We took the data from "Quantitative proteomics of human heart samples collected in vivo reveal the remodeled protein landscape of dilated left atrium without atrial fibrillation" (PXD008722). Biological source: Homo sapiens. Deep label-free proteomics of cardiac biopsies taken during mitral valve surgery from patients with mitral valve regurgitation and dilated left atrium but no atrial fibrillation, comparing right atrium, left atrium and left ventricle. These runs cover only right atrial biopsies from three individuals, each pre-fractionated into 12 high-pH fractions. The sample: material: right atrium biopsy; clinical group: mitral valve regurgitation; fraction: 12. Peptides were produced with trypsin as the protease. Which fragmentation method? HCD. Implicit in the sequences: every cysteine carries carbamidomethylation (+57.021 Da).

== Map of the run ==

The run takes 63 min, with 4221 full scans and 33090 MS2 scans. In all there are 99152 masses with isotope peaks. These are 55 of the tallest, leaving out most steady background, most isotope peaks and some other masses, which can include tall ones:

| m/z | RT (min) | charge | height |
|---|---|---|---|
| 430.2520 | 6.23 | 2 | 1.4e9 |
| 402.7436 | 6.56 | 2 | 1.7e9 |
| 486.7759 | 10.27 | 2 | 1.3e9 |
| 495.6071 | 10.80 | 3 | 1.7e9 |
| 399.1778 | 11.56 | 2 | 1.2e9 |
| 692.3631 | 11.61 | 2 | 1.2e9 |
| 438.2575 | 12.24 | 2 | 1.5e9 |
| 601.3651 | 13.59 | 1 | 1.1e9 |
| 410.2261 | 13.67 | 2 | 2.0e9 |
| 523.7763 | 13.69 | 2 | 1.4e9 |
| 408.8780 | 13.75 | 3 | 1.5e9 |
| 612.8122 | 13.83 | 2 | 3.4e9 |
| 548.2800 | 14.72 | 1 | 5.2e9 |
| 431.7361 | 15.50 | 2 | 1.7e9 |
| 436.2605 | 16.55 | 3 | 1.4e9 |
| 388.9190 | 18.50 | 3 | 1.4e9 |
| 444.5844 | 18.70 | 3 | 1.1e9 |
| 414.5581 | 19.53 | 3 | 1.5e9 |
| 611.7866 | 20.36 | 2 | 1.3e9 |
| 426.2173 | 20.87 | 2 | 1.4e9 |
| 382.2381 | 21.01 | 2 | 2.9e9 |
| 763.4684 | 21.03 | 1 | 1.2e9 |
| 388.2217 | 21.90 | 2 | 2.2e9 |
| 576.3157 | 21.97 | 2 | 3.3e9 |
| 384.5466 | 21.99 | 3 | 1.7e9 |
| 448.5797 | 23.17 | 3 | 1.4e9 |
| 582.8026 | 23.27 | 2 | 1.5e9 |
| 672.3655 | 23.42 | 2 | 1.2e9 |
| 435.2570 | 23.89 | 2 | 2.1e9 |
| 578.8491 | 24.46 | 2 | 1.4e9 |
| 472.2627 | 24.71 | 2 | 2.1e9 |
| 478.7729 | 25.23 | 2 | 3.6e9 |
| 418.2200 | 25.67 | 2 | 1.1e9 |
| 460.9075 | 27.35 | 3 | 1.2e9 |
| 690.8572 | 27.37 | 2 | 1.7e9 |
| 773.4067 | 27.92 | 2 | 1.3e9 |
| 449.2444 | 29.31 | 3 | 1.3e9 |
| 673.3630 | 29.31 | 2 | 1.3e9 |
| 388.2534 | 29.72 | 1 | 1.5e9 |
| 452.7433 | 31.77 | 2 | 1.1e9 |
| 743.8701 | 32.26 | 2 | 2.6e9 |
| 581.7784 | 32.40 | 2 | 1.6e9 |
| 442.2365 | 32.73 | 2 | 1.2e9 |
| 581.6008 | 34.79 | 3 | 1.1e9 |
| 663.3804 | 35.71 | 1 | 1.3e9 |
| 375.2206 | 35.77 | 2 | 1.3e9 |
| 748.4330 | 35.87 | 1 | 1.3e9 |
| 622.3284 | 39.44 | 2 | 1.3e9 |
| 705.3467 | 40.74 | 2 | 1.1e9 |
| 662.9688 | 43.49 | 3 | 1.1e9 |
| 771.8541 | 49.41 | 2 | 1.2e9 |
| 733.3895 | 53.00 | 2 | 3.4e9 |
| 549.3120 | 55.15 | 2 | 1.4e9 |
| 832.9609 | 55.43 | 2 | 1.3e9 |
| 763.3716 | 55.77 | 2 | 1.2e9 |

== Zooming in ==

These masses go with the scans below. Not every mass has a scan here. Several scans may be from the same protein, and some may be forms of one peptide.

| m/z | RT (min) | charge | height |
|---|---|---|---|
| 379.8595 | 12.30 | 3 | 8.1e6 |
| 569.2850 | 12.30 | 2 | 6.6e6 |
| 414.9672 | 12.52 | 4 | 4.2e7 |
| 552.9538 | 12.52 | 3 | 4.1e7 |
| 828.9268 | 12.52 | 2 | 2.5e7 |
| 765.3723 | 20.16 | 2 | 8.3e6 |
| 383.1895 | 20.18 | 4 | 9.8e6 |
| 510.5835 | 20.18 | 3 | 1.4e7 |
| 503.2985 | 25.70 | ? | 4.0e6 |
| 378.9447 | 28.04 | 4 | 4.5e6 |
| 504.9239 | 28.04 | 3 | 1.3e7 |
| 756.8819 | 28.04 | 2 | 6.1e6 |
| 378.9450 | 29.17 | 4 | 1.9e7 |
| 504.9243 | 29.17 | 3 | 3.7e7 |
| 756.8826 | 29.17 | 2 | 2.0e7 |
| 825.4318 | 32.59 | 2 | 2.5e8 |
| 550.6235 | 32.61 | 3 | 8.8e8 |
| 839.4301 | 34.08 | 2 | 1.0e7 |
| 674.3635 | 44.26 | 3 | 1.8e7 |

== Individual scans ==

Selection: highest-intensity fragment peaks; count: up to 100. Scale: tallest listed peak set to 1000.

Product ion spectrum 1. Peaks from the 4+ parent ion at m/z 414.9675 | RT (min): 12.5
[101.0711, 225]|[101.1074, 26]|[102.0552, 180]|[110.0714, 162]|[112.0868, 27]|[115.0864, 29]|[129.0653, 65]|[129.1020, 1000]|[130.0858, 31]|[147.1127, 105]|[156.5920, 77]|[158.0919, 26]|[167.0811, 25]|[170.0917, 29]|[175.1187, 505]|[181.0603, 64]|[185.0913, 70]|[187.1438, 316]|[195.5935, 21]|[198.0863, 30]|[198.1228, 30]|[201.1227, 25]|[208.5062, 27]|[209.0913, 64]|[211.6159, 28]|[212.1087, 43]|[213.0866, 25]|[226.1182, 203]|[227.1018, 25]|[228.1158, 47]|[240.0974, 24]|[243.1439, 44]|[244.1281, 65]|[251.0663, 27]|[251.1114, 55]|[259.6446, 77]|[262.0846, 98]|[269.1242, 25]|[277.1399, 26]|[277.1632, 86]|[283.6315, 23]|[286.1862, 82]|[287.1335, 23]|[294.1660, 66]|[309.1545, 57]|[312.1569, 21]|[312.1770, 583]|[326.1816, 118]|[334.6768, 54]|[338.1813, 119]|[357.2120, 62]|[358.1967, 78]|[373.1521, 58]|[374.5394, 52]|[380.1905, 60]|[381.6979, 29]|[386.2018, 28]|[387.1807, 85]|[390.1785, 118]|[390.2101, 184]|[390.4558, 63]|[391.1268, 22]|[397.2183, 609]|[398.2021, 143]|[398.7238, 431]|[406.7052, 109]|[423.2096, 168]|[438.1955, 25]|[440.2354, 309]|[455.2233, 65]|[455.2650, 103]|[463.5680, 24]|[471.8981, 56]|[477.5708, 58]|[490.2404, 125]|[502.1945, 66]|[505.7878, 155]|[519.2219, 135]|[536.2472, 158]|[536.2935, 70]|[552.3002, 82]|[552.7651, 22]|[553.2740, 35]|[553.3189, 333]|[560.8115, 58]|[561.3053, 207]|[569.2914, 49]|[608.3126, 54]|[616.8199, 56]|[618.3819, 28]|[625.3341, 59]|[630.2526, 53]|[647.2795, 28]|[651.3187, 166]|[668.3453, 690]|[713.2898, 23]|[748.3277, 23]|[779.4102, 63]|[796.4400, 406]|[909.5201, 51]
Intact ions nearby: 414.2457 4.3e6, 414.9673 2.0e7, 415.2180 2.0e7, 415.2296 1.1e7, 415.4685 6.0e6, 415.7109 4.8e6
Peak labels:
  175.12 y1 +R
  312.18 y2 +H
  156.59 y2++
  440.24 y3 +Q
  553.32 y4 +L
  277.16 y4++
  668.35 y5 +D
  334.68 y5++
  796.44 y6 +K
  398.72 y6++
  909.52 y7 +I
  455.27 y7++
  505.79 y8++ +T
  243.14 b2 +KN
  390.18 b3 +M[+15.9949]
  195.59 b3++
  519.22 b4 +E
  647.28 b5 +Q
  748.33 b6 +T
  552.77 b9++ +IKD
  158.09 y1-NH3
  294.17 y2-H2O
  423.21 y3-NH3
  212.11 y3-NH3++
  536.29 y4-NH3
  651.32 y5-NH3
  779.41 y6-NH3
  390.21 y6-NH3++
  560.81 y9-H2O++
  561.31 y9-NH3++
  625.33 y10-H2O++
  226.12 b2-NH3
  326.18 b3-CH4SO
  373.15 b3-NH3
  455.22 b4-CH4SO
  502.19 b4-NH3
  251.11 b4-H2O++
  630.25 b5-NH3
  101.11 a1
  244.13 internal-KD
  262.08 internal-NM[+15.9949]
  357.21 internal-IKD
  391.13 internal-NM[+15.9949]E
  101.07 immonium Q
  102.06 immonium E
  110.07 immonium H
  112.09 immonium R-NH3
Putative peptide: KNM[+15.9949]EQTIKDLQHR - firm, 99%

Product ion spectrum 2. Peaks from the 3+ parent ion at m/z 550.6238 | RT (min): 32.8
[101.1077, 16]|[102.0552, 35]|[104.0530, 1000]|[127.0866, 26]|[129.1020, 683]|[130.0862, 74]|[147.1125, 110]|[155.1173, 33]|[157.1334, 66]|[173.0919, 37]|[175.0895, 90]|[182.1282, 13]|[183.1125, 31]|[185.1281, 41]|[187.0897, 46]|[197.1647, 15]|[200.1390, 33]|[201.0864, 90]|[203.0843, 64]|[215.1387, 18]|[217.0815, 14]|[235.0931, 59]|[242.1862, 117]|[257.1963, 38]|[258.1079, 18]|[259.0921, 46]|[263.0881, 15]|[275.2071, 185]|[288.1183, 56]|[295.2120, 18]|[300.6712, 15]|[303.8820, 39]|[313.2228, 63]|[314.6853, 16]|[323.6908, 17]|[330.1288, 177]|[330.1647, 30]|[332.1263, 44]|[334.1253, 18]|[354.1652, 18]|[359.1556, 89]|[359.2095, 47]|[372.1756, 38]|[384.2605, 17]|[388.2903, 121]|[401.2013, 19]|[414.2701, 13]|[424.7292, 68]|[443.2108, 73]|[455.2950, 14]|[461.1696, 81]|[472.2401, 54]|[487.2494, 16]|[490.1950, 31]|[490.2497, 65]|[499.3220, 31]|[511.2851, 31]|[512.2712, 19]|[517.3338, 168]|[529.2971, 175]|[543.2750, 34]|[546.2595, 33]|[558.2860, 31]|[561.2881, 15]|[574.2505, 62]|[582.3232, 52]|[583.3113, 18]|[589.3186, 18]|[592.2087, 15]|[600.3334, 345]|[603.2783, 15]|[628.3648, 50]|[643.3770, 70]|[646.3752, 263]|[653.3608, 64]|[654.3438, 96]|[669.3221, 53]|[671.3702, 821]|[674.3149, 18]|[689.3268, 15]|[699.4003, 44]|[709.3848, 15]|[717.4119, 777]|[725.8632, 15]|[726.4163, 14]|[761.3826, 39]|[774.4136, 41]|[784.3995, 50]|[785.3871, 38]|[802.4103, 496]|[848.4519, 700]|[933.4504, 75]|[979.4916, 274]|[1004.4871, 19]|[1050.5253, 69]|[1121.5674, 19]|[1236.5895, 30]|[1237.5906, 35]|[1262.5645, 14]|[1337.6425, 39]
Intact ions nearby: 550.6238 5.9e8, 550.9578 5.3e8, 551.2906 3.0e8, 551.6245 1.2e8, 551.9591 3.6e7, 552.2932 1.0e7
Peak labels:
  147.11 y1 +K
  275.21 y2 +K
  388.29 y3 +L
  517.33 y4 +E
  646.38 y5 +E
  323.69 y5++
  717.41 y6 +A
  359.21 y6++
  848.45 y7 +M
  424.73 y7++
  979.49 y8 +M
  490.25 y8++
  1050.53 y9 +A
  1121.57 y10 +A
  561.29 y10++
  1236.59 y11 +D
  1337.64 y12 +T
  669.32 y12++
  725.86 y13++ +I
  761.38 y14++ +A
  200.14 b2 +KA
  313.22 b3 +I
  414.27 b4 +T
  529.30 b5 +D
  600.33 b6 +A
  300.67 b6++
  671.37 b7 +A
  802.41 b8 +M
  933.45 b9 +M
  1004.49 b10 +A
  1262.56 b12 +EE
  129.10 y1-H2O
  130.09 y1-NH3
  257.20 y2-H2O
  499.32 y4-H2O
  628.36 y5-H2O
  314.69 y5-H2O++
  699.40 y6-H2O
  182.13 b2-H2O
  183.11 b2-NH3
  295.21 b3-H2O
  511.29 b5-H2O
  512.27 b5-NH3
  582.32 b6-H2O
  583.31 b6-NH3
  653.36 b7-H2O
  654.34 b7-NH3
  784.40 b8-H2O
  785.39 b8-NH3
  101.11 a1
  643.38 a7
  774.41 a8
  157.13 internal-AI-CO
  173.09 internal-AE-CO
  175.09 internal-AM-CO
  185.13 internal-AI
  201.09 internal-AE
  203.08 internal-AM
  215.14 internal-IT
  217.08 internal-TD
  235.09 internal-MM-CO
  242.19 internal-LK
  258.11 internal-DAA
  259.09 internal-EE
  263.09 internal-MM
  288.12 internal-TDA
  330.13 internal-AEE
  330.16 internal-ITD
  332.13 internal-MAE
  334.13 internal-AMM
  354.17 internal-EEL-H2O
  359.16 internal-TDAA
  372.18 internal-EEL
  401.20 internal-AITD
  443.21 internal-AEEL
  461.17 internal-MAEE
  102.06 immonium E
  104.05 immonium M
  1237.59 y11 isotope
Putative peptide: KAITDAAMMAEELKK - firm, 99%

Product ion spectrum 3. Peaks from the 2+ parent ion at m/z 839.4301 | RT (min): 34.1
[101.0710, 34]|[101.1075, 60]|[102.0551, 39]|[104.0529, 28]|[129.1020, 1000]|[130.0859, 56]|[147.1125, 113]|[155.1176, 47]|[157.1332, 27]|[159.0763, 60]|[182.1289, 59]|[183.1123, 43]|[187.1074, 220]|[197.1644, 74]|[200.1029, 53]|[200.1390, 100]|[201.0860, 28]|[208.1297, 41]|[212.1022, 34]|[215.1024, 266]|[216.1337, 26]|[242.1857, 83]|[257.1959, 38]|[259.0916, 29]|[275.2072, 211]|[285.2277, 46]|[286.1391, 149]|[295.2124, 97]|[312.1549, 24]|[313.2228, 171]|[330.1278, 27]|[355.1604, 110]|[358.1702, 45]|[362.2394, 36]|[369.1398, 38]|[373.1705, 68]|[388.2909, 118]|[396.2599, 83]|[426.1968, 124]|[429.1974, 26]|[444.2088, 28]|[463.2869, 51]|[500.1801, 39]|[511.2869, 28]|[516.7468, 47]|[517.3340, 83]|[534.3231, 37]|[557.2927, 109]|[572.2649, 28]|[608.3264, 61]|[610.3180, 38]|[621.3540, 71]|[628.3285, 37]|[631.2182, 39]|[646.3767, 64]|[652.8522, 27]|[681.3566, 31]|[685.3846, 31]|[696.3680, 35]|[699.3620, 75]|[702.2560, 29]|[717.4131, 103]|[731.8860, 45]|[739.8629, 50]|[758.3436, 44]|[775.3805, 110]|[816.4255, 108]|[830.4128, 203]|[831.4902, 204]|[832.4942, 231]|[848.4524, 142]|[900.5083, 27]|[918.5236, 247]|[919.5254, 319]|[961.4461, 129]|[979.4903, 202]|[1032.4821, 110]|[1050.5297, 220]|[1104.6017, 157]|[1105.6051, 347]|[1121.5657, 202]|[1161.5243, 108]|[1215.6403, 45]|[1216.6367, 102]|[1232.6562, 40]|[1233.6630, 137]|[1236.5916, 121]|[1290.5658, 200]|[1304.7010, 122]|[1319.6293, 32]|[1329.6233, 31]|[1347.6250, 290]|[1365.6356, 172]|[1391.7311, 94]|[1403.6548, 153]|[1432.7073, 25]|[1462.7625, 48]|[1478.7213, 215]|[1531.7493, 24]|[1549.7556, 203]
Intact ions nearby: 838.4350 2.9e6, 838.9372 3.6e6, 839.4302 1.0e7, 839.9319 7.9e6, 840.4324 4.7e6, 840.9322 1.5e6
Compared with scan 2, this peptide measures about 28.00 Da heavier. The peaks in common include scan 2's y4, y5, y6, y7, y8, y9, y10 and y11. Shifted by that mass: scan 2's b5 to 557.29, b6 to 628.33, b7 to 699.36, b8 to 830.41, b9 to 961.45.
Peak labels:
  147.11 y1 +K
  275.21 y2 +K
  388.29 y3 +L
  517.33 y4 +E
  646.38 y5 +E
  717.41 y6 +A
  848.45 y7 +M
  979.49 y8 +M
  1050.53 y9 +A
  1121.57 y10 +A
  1236.59 y11 +D
  1365.64 y12 +T[+27.9949]
  1478.72 y13 +I
  739.86 y13++
  1549.76 y14 +A
  775.38 y14++
  200.14 b2 +KA
  313.22 b3 +I
  557.29 b5 +T[+27.9949]D
  628.33 b6 +A
  699.36 b7 +A
  830.41 b8 +M
  961.45 b9 +M
  1032.48 b10 +A
  516.75 b10++
  1161.52 b11 +E
  1290.57 b12 +E
  1403.65 b13 +L
  1531.75 b14 +K
  129.10 y1-H2O
  130.09 y1-NH3
  257.20 y2-H2O
  1347.63 y12-H2O
  182.13 b2-H2O
  183.11 b2-NH3
  295.21 b3-H2O
  610.32 b6-H2O
  681.36 b7-H2O
  572.26 b11-H2O++
  101.11 a1
  285.23 a3
  201.09 internal-AE
  242.19 internal-LK
  259.09 internal-EE
  330.13 internal-AEE
  429.20 internal-AIT[+27.9949]D
  102.06 immonium E
  104.05 immonium M
Putative peptide: KAIT[+27.9949]DAAMMAEELKK - good, 90%

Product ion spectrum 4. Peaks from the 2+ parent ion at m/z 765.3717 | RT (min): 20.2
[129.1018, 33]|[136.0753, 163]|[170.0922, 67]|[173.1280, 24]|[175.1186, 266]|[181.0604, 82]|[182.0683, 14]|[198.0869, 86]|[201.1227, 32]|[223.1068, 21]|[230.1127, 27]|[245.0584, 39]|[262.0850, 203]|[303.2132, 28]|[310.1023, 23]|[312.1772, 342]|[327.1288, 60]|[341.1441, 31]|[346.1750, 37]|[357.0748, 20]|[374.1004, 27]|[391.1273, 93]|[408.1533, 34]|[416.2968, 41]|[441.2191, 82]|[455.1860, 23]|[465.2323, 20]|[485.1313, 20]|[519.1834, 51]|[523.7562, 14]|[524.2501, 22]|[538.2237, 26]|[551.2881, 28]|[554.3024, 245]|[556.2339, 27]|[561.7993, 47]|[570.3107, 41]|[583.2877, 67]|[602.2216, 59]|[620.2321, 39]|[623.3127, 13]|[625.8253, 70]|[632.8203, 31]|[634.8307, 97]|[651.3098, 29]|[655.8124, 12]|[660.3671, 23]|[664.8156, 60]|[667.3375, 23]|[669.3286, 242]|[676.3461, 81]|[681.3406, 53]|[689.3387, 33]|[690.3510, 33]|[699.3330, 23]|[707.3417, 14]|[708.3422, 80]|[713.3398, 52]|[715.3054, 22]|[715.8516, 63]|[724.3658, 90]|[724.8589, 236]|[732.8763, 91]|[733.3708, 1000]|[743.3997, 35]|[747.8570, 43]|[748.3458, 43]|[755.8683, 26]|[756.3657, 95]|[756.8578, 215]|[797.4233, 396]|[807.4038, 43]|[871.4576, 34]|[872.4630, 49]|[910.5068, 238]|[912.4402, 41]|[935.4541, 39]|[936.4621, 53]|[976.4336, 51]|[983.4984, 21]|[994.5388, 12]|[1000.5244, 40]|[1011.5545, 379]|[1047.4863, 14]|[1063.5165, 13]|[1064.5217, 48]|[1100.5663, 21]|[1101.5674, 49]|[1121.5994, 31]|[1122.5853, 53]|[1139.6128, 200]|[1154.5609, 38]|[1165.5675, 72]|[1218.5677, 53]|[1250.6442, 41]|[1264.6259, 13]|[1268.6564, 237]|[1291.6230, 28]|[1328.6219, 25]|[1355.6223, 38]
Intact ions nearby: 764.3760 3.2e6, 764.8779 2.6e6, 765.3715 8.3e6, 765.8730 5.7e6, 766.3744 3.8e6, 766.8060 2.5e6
Against scan 1, this peptide measures about 127.11 Da lighter. Shared peaks include that scan's y1 and y2. Moved by the same mass: that scan's y6 to 669.33 (y5 here).
Peak labels:
  175.12 y1 +R
  312.18 y2 +H
  441.22 y3 +Q[+0.9840]
  554.30 y4 +L
  669.33 y5 +D
  797.42 y6 +K
  910.51 y7 +I
  1011.55 y8 +T
  1139.61 y9 +Q
  570.31 y9++
  1268.66 y10 +E
  634.83 y10++
  708.34 y11++ +M[+15.9949]
  262.09 b2 +NM[+15.9949]
  391.13 b3 +E
  519.18 b4 +Q
  620.23 b5 +T
  976.43 b8 +IKD
  1218.57 b10 +LQ[+0.9840]
  1355.62 b11 +H
  1121.60 y9-H2O
  1122.59 y9-NH3
  561.80 y9-NH3++
  1250.64 y10-H2O
  625.83 y10-H2O++
  676.35 y11-CH4SO++
  198.09 b2-CH4SO
  245.06 b2-NH3
  327.13 b3-CH4SO
  374.10 b3-NH3
  455.19 b4-CH4SO
  556.23 b5-CH4SO
  602.22 b5-H2O
  715.31 b6-H2O
  912.44 b8-CH4SO
  1154.56 b10-CH4SO
  1291.62 b11-CH4SO
  733.37 p-CH4SO++
  756.37 p-H2O++
  756.86 p-NH3++
  230.11 internal-QT
Putative peptide: NM[+15.9949]EQTIKDLQ[+0.9840]HR - firm, 99%

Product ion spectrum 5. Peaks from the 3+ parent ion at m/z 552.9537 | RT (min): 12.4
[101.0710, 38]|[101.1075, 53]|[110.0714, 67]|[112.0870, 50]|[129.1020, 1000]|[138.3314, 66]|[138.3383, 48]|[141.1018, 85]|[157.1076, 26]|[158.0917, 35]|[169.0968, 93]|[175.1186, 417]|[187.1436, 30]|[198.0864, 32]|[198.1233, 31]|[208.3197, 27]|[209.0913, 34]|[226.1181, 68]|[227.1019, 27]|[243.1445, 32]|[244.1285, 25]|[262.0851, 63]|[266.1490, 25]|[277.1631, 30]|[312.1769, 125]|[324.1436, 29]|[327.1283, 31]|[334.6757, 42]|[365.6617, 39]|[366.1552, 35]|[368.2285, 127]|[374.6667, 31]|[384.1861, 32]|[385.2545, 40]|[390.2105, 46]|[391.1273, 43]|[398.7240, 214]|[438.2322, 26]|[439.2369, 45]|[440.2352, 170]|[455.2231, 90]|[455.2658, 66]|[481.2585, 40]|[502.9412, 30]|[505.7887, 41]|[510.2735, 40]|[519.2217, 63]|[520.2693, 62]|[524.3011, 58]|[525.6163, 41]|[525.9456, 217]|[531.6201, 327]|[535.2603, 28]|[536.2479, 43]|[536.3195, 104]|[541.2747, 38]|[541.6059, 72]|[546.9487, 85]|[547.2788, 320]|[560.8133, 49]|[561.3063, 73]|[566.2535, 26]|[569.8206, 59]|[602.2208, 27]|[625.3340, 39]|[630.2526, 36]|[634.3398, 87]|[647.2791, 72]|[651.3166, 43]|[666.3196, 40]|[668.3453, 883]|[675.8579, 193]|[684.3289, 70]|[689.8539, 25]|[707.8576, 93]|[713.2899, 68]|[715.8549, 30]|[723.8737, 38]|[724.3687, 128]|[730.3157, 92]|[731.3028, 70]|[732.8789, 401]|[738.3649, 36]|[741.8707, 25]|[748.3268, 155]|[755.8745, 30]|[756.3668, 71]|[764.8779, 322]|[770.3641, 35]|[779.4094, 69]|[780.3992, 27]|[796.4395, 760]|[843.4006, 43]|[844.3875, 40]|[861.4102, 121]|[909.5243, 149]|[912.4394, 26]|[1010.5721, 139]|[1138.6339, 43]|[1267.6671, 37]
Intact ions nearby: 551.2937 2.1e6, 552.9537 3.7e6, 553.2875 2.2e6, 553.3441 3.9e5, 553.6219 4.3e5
Same neutral mass as scan 1, in a different charge state and at about the same time. The peaks in common include scan 1's y4++, y5, y5++, y6, y6++, y7, y7++ and y8++.
Peak labels:
  175.12 y1 +R
  312.18 y2 +H
  440.24 y3 +Q
  277.16 y4++ +L
  668.35 y5 +D
  334.68 y5++
  796.44 y6 +K
  398.72 y6++
  909.52 y7 +I
  455.27 y7++
  1010.57 y8 +T
  505.79 y8++
  1138.63 y9 +Q
  569.82 y9++
  1267.67 y10 +E
  634.34 y10++
  707.86 y11++ +M[+15.9949]
  764.88 y12++ +N
  243.14 b2 +KN
  519.22 b4 +M[+15.9949]E
  647.28 b5 +Q
  324.14 b5++
  748.33 b6 +T
  374.67 b6++
  861.41 b7 +I
  741.87 b12++
  157.11 y1-H2O
  158.09 y1-NH3
  651.32 y5-NH3
  779.41 y6-NH3
  390.21 y6-NH3++
  560.81 y9-H2O++
  561.31 y9-NH3++
  625.33 y10-H2O++
  675.86 y11-CH4SO++
  732.88 y12-CH4SO++
  755.87 y12-H2O++
  756.37 y12-NH3++
  226.12 b2-NH3
  455.22 b4-CH4SO
  630.25 b5-NH3
  684.33 b6-CH4SO
  730.32 b6-H2O
  731.30 b6-NH3
  365.66 b6-H2O++
  366.16 b6-NH3++
  843.40 b7-H2O
  844.39 b7-NH3
  101.11 a1
  531.62 p-CH4SO+++
  546.95 p-H2O+++
  547.28 p-NH3+++
  244.13 internal-KD
  262.09 internal-NM[+15.9949]
  391.13 internal-NM[+15.9949]E
  101.07 immonium Q
  110.07 immonium H
  112.09 immonium R-NH3
Putative peptide: KNM[+15.9949]EQTIKDLQHR - firm, 99%

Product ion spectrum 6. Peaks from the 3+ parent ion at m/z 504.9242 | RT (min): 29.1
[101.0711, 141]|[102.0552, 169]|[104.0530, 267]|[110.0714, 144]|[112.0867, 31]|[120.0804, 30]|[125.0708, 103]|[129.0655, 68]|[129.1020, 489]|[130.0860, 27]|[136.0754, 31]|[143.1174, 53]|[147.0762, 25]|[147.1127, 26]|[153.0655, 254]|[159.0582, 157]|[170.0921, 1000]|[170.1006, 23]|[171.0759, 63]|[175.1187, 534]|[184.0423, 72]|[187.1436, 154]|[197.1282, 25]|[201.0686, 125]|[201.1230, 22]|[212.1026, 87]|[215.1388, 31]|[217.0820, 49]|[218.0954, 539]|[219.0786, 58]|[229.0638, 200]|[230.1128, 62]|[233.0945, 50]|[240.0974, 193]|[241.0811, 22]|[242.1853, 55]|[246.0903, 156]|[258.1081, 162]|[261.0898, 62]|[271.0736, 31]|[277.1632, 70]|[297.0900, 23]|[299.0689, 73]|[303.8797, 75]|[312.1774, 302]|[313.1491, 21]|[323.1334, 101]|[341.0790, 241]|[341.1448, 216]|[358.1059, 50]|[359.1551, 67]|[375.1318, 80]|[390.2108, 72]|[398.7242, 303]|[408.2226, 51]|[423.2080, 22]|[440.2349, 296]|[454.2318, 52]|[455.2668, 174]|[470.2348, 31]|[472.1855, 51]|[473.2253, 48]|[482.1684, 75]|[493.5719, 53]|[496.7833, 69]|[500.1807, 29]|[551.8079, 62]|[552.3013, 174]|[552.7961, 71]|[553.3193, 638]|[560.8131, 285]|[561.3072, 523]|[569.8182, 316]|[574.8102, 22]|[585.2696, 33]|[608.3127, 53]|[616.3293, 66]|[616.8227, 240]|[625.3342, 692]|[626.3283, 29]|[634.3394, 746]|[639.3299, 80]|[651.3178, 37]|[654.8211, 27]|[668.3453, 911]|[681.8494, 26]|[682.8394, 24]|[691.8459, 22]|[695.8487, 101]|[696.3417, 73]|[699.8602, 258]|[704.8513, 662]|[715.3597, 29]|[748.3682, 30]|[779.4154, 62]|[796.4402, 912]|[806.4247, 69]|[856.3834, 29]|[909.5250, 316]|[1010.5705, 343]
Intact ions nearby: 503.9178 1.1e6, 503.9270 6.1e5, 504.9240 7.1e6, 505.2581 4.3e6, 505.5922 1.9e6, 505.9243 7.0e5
Relative to scan 4, the neutral mass is about 16.98 Da lighter. Recurring here: that scan's y1 and y2. Moved by the same mass, divided by the ion's charge: scan 4's y11++ to 699.86.
Peak labels:
  175.12 y1 +R
  312.18 y2 +H
  440.23 y3 +Q
  553.32 y4 +L
  277.16 y4++
  668.35 y5 +D
  796.44 y6 +K
  398.72 y6++
  909.53 y7 +I
  455.27 y7++
  1010.57 y8 +T
  569.82 y9++ +Q
  634.34 y10++ +E
  699.86 y11++ +M
  246.09 b2 +NM
  375.13 b3 +E
  423.21 b7++
  651.32 y5-NH3
  779.42 y6-NH3
  390.21 y6-NH3++
  496.78 y8-H2O++
  560.81 y9-H2O++
  561.31 y9-NH3++
  625.33 y10-H2O++
  229.06 b2-NH3
  358.11 b3-NH3
  218.10 a2
  187.14 internal-TI-CO
  197.13 internal-TI-H2O
  212.10 internal-QT-H2O
  215.14 internal-TI
  230.11 internal-QT
  233.09 internal-ME-CO
  240.10 internal-EQ-H2O
  242.19 internal-IK
  258.11 internal-EQ
  261.09 internal-ME
  341.14 internal-EQT-H2O
  359.16 internal-EQT
  101.07 immonium Q
  102.06 immonium E
  104.05 immonium M
  110.07 immonium H
  112.09 immonium R-NH3
Putative peptide: NMEQTIKDLQHR - firm, 99%

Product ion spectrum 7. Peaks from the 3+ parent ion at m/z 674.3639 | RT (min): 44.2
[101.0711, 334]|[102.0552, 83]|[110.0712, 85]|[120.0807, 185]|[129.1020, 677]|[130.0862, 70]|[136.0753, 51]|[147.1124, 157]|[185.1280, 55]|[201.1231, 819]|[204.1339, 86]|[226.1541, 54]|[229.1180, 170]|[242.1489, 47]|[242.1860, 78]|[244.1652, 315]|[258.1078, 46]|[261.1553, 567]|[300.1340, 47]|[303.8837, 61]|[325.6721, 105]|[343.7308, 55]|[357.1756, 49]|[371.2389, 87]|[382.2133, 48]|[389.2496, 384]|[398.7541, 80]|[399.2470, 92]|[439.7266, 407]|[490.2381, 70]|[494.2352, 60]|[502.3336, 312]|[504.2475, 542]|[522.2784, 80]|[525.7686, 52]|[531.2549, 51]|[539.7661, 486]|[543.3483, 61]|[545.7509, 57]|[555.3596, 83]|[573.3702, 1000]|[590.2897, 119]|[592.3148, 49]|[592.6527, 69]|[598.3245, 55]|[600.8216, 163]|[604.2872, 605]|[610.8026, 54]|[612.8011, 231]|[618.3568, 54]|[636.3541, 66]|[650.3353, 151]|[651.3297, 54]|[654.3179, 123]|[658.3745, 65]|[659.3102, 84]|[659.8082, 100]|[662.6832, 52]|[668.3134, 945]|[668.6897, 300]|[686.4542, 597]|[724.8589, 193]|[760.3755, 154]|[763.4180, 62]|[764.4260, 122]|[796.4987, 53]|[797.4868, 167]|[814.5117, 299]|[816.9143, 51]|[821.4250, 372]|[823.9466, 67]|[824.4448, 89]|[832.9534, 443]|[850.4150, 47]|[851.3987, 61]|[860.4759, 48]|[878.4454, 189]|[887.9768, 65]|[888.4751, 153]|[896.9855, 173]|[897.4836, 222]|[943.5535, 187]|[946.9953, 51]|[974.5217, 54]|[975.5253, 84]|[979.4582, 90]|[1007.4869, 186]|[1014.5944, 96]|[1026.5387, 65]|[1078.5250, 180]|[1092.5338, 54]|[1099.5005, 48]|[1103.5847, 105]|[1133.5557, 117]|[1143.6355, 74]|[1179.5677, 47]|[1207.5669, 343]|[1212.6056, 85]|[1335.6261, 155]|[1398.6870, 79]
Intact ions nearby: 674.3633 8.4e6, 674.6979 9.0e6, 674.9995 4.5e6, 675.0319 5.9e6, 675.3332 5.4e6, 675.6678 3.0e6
Peak labels:
  147.11 y1 +K
  204.13 y2 +G
  261.16 y3 +G
  389.25 y4 +K
  502.33 y5 +L
  573.37 y6 +A
  686.45 y7 +L
  343.73 y7++
  814.51 y8 +Q
  943.55 y9 +E
  1014.59 y10 +A
  1143.64 y11 +E
  764.43 y14++ +RLD
  832.95 y15++ +H
  896.99 y16++ +Q
  598.32 y16+++
  229.12 b2 +DL
  357.18 b3 +Q
  494.24 b4 +H
  650.34 b5 +R
  325.67 b5++
  763.42 b6 +L
  382.21 b6++
  878.45 b7 +D
  439.73 b7++
  1007.49 b8 +E
  504.25 b8++
  1078.53 b9 +A
  539.77 b9++
  1207.57 b10 +E
  604.29 b10++
  1335.63 b11 +Q
  668.31 b11++
  724.86 b12++ +L
  760.38 b13++ +A
  816.91 b14++ +L
  129.10 y1-H2O
  130.09 y1-NH3
  371.24 y4-H2O
  797.49 y8-NH3
  399.25 y8-NH3++
  823.95 y15-H2O++
  824.44 y15-NH3++
  887.98 y16-H2O++
  888.48 y16-NH3++
  531.25 b9-NH3++
  659.31 b11-H2O++
  659.81 b11-NH3++
  201.12 a2
  1179.57 a10
  668.69 p-NH3+++
  185.13 internal-LA
  242.15 internal-LQ
  242.19 internal-LK
  258.11 internal-EQ
  522.28 internal-HRLD
  101.07 immonium Q
  102.06 immonium E
  110.07 immonium H
  897.48 y16++ isotope
Putative peptide: DLQHRLDEAEQLALKGGK - tentative, 50% / DLQHRLDEAEQIALKGGK - tentative, 50%
Apparently also in the isolation window: FSM[+15.9949]PGFKGEGPDVDVSLPK [z=3] - y2 244.17, y5 543.35, y6 658.37, y10 1026.54, y12 1212.61

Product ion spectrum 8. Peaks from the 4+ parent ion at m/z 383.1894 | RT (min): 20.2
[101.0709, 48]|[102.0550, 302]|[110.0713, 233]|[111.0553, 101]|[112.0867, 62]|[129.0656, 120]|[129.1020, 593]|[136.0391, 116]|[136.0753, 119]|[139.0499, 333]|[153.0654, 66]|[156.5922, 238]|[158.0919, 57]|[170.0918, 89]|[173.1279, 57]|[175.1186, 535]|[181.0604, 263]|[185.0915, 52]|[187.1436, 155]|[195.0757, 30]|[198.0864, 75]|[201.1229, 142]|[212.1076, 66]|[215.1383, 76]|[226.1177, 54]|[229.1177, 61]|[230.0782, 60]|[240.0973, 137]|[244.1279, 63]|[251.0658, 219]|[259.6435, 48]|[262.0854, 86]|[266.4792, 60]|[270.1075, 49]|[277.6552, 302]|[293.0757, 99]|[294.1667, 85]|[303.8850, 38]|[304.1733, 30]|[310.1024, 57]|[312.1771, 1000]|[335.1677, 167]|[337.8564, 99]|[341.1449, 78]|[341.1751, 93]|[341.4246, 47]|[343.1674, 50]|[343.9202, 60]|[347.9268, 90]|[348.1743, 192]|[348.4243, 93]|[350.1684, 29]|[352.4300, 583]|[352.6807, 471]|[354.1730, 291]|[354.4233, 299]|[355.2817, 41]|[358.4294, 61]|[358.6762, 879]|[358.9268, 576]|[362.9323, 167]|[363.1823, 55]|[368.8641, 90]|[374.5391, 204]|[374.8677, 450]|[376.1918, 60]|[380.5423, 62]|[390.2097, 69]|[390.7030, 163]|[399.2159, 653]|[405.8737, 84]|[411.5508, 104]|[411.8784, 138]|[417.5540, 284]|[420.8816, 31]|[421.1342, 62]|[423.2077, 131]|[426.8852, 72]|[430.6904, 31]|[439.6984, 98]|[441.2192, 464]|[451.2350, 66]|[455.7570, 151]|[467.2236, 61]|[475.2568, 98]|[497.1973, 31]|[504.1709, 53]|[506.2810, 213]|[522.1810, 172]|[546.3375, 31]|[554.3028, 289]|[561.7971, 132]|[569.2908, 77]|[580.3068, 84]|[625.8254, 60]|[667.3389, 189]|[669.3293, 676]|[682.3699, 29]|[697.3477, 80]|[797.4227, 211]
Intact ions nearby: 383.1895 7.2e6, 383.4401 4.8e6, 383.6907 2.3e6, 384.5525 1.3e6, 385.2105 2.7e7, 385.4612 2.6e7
Same neutral mass as scan 4, in a different charge state and at about the same time. The peaks in common include that scan's b2, y1, y2, y3, y4, y5 and y6.
Peak labels:
  175.12 y1 +R
  312.18 y2 +H
  156.59 y2++
  441.22 y3 +Q[+0.9840]
  554.30 y4 +L
  277.66 y4++
  669.33 y5 +D
  335.17 y5++
  797.42 y6 +K
  399.22 y6++
  266.48 y6+++
  455.76 y7++ +I
  304.17 y7+++
  506.28 y8++ +T
  337.86 y8+++
  380.54 y9+++ +Q
  262.09 b2 +NM[+15.9949]
  158.09 y1-NH3
  294.17 y2-H2O
  423.21 y3-H2O
  390.21 y6-H2O++
  390.70 y6-NH3++
  561.80 y9-NH3++
  625.83 y10-H2O++
  198.09 b2-CH4SO
  101.07 immonium Q
  102.06 immonium E
  110.07 immonium H
  112.09 immonium R-NH3
Putative peptide: NM[+15.9949]EQTIKDLQ[+0.9840]HR - firm, 99%

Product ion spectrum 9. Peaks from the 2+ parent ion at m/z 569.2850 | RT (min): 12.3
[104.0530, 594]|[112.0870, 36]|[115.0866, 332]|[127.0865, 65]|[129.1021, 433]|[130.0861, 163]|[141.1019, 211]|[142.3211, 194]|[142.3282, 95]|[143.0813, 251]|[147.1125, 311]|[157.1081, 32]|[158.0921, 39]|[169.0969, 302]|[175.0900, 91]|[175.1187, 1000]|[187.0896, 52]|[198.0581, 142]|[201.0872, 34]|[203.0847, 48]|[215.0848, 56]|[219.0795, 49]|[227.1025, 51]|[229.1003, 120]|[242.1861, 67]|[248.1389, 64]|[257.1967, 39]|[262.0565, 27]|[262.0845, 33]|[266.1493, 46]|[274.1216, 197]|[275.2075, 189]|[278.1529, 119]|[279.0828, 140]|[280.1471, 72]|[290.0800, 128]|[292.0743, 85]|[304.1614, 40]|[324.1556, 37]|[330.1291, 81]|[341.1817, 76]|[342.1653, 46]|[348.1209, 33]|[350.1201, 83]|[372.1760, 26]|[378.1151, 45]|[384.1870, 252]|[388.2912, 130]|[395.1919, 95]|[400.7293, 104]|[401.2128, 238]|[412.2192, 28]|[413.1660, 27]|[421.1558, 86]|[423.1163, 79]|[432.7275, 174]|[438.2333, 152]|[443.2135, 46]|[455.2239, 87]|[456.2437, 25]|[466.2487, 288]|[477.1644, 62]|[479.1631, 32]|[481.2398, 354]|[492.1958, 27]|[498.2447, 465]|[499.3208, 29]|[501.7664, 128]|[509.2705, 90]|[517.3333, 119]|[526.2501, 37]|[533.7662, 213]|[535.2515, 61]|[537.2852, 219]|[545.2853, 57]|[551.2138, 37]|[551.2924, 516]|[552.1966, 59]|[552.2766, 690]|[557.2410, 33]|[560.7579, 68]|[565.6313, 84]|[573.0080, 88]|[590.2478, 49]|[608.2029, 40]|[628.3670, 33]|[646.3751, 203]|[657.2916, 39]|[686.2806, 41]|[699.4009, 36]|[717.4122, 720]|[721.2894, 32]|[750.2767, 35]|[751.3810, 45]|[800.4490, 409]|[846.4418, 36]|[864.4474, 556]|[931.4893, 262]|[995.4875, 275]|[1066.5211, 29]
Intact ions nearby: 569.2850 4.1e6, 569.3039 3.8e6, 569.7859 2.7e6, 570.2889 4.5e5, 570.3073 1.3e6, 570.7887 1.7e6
Against scan 2, the neutral mass is about 512.29 Da lighter. Shared peaks include that scan's y1, y2, y3, y4, y5 and y6. Shifted by that mass: scan 2's b9 to 421.16 (b4 here), b10 to 492.20 (b5 here), b12 to 750.28 (b7 here).
Peak labels:
  147.11 y1 +K
  275.21 y2 +K
  388.29 y3 +L
  517.33 y4 +E
  646.38 y5 +E
  717.41 y6 +A
  864.45 y7 +M[+15.9949]
  432.73 y7++
  995.49 y8 +M
  498.24 y8++
  1066.52 y9 +A
  533.77 y9++
  143.08 b2 +AA
  274.12 b3 +M
  421.16 b4 +M[+15.9949]
  492.20 b5 +A
  750.28 b7 +EE
  129.10 y1-H2O
  130.09 y1-NH3
  257.20 y2-H2O
  499.32 y4-H2O
  628.37 y5-H2O
  699.40 y6-H2O
  800.45 y7-CH4SO
  846.44 y7-H2O
  400.73 y7-CH4SO++
  931.49 y8-CH4SO
  466.25 y8-CH4SO++
  501.77 y9-CH4SO++
  557.24 b6-CH4SO
  686.28 b7-CH4SO
  115.09 a2
  537.29 p-CH4SO++
  330.13 internal-AEE
  348.12 internal-M[+15.9949]AE
  350.12 internal-AMM[+15.9949]
  372.18 internal-EEL
  443.21 internal-AEEL
  477.16 internal-M[+15.9949]AEE
  479.16 internal-MM[+15.9949]AE
  104.05 immonium M
Putative peptide: AAMM[+15.9949]AEELKK - firm, 99%

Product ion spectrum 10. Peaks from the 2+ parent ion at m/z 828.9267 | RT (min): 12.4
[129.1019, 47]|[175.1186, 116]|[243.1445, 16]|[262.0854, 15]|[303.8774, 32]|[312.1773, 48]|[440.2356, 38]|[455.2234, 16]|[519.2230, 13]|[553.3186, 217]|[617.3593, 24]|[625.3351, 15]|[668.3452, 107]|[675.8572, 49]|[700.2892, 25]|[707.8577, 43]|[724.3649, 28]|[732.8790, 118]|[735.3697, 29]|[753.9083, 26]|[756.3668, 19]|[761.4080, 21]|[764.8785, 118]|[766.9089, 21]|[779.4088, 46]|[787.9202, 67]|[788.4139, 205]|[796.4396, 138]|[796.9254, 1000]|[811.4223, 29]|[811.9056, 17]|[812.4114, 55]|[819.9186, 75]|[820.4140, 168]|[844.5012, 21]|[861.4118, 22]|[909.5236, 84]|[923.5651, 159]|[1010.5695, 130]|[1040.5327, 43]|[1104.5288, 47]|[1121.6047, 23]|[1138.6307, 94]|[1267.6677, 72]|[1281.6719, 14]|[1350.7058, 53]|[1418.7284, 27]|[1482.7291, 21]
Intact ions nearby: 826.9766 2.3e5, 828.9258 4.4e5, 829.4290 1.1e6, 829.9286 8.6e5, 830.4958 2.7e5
The same neutral mass as scan 5, at another charge and at about the same time. Recurring here: that scan's y5, y6, y7, y8, y9, y10, y11++ and y12++.
Peak labels:
  175.12 y1 +R
  312.18 y2 +H
  440.24 y3 +Q
  553.32 y4 +L
  668.35 y5 +D
  796.44 y6 +K
  909.52 y7 +I
  1010.57 y8 +T
  1138.63 y9 +Q
  1267.67 y10 +E
  707.86 y11++ +M[+15.9949]
  764.88 y12++ +N
  243.14 b2 +KN
  519.22 b4 +M[+15.9949]E
  861.41 b7 +QTI
  1104.53 b9 +KD
  1482.73 b12 +LQH
  779.41 y6-NH3
  1121.60 y9-NH3
  625.34 y10-H2O++
  1350.71 y11-CH4SO
  675.86 y11-CH4SO++
  732.88 y12-CH4SO++
  756.37 y12-NH3++
  455.22 b4-CH4SO
  1040.53 b9-CH4SO
  1281.67 b11-CH4SO
  1418.73 b12-CH4SO
  796.93 p-CH4SO++
  819.92 p-H2O++
  820.41 p-NH3++
  262.09 internal-NM[+15.9949]
Putative peptide: KNM[+15.9949]EQTIKDLQHR - firm, 99%

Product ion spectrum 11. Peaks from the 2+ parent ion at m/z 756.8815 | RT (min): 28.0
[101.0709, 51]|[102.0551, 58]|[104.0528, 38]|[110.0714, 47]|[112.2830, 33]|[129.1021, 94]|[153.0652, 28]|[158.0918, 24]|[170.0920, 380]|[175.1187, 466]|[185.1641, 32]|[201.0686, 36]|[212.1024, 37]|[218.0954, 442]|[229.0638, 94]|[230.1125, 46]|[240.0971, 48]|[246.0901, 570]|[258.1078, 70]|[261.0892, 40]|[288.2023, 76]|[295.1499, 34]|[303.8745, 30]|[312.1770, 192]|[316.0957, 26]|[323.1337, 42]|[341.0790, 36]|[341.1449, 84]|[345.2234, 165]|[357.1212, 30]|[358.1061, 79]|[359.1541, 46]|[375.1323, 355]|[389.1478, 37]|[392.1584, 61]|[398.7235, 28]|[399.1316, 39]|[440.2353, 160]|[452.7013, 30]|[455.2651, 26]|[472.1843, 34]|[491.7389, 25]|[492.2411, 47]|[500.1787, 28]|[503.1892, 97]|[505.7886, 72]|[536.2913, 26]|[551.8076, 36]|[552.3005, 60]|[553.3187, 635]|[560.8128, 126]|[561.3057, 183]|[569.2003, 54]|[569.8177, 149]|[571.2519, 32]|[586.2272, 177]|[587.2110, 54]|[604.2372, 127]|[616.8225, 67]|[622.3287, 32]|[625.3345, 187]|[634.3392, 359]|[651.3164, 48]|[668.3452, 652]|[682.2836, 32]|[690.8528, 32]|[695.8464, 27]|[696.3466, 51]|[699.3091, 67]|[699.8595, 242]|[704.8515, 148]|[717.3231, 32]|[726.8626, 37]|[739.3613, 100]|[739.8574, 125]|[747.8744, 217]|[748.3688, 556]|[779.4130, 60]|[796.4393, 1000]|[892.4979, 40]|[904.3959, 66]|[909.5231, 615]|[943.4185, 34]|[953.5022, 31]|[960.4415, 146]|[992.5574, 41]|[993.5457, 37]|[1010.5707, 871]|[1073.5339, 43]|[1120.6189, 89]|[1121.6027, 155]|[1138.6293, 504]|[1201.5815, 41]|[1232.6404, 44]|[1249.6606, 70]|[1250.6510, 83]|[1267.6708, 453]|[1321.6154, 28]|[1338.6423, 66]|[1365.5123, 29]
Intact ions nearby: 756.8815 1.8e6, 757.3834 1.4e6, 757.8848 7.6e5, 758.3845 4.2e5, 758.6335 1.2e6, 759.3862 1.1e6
The same neutral mass as scan 6, in a different charge state. Shared peaks include scan 6's y6, y6++, y7, y7++, y8, y9++, y10++ and y11++.
Peak labels:
  175.12 y1 +R
  312.18 y2 +H
  440.24 y3 +Q
  553.32 y4 +L
  668.35 y5 +D
  796.44 y6 +K
  398.72 y6++
  909.52 y7 +I
  455.27 y7++
  1010.57 y8 +T
  505.79 y8++
  1138.63 y9 +Q
  569.82 y9++
  1267.67 y10 +E
  634.34 y10++
  699.86 y11++ +M
  246.09 b2 +NM
  375.13 b3 +E
  503.19 b4 +Q
  604.24 b5 +T
  717.32 b6 +I
  960.44 b8 +KD
  1073.53 b9 +L
  1201.58 b10 +Q
  1338.64 b11 +H
  158.09 y1-NH3
  295.15 y2-NH3
  536.29 y4-NH3
  651.32 y5-NH3
  779.41 y6-NH3
  892.50 y7-NH3
  992.56 y8-H2O
  993.55 y8-NH3
  1120.62 y9-H2O
  1121.60 y9-NH3
  560.81 y9-H2O++
  561.31 y9-NH3++
  1249.66 y10-H2O
  1250.65 y10-NH3
  625.33 y10-H2O++
  690.85 y11-H2O++
  229.06 b2-NH3
  357.12 b3-H2O
  358.11 b3-NH3
  586.23 b5-H2O
  587.21 b5-NH3
  699.31 b6-H2O
  943.42 b8-NH3
  1321.62 b11-NH3
  218.10 a2
  747.87 p-H2O++
  748.37 p-NH3++
  212.10 internal-QT-H2O
  230.11 internal-QT
  240.10 internal-EQ-H2O
  258.11 internal-EQ
  261.09 internal-ME
  341.14 internal-EQT-H2O
  359.15 internal-EQT
  389.15 internal-MEQ
  101.07 immonium Q
  102.06 immonium E
  104.05 immonium M
  110.07 immonium H
Putative peptide: NMEQTIKDLQHR - firm, 99%

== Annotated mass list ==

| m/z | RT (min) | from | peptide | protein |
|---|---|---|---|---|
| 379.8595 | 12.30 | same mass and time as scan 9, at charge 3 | AAMM[+15.9949]AEELKK | MYH6 (or a close relative) |
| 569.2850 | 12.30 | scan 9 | AAMM[+15.9949]AEELKK | MYH6 (or a close relative) |
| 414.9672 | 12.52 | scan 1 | KNM[+15.9949]EQTIKDLQHR | MYH6 (or a close relative) |
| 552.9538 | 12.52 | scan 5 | KNM[+15.9949]EQTIKDLQHR | MYH6 (or a close relative) |
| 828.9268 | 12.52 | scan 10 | KNM[+15.9949]EQTIKDLQHR | MYH6 (or a close relative) |
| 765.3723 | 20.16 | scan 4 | NM[+15.9949]EQTIKDLQ[+0.9840]HR | MYH6 (or a close relative) |
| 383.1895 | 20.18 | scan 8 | NM[+15.9949]EQTIKDLQ[+0.9840]HR | MYH6 (or a close relative) |
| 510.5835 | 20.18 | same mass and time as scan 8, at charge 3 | NM[+15.9949]EQTIKDLQ[+0.9840]HR | MYH6 (or a close relative) |
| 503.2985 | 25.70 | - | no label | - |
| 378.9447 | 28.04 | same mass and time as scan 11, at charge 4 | NMEQTIKDLQHR | MYH6 (or a close relative) |
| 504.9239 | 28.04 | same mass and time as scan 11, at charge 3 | NMEQTIKDLQHR | MYH6 (or a close relative) |
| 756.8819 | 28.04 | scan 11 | NMEQTIKDLQHR | MYH6 (or a close relative) |
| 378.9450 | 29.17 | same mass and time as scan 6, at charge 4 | NMEQTIKDLQHR | MYH6 (or a close relative) |
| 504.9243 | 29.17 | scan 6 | NMEQTIKDLQHR | MYH6 (or a close relative) |
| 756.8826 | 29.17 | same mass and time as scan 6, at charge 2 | NMEQTIKDLQHR | MYH6 (or a close relative) |
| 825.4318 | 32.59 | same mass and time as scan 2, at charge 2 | KAITDAAMMAEELKK | MYH6 (or a close relative) |
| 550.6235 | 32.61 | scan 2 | KAITDAAMMAEELKK | MYH6 (or a close relative) |
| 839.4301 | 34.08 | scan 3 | KAIT[+27.9949]DAAMMAEELKK | MYH6 (or a close relative) |
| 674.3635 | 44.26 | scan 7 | DLQHRLDEAEQLALKGGK (I or L uncertain) | MYH6 (or a close relative) |

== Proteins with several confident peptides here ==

- Scans 1, 2, 3, 4, 5, 6, 7, 8, 9, 10 and 11: 5 peptides of Myosin-6 (MYH6, P13533). These scans cover residues 1759-1773 and 1786-1811 of its 1939 residues. Each could also come from a close relative.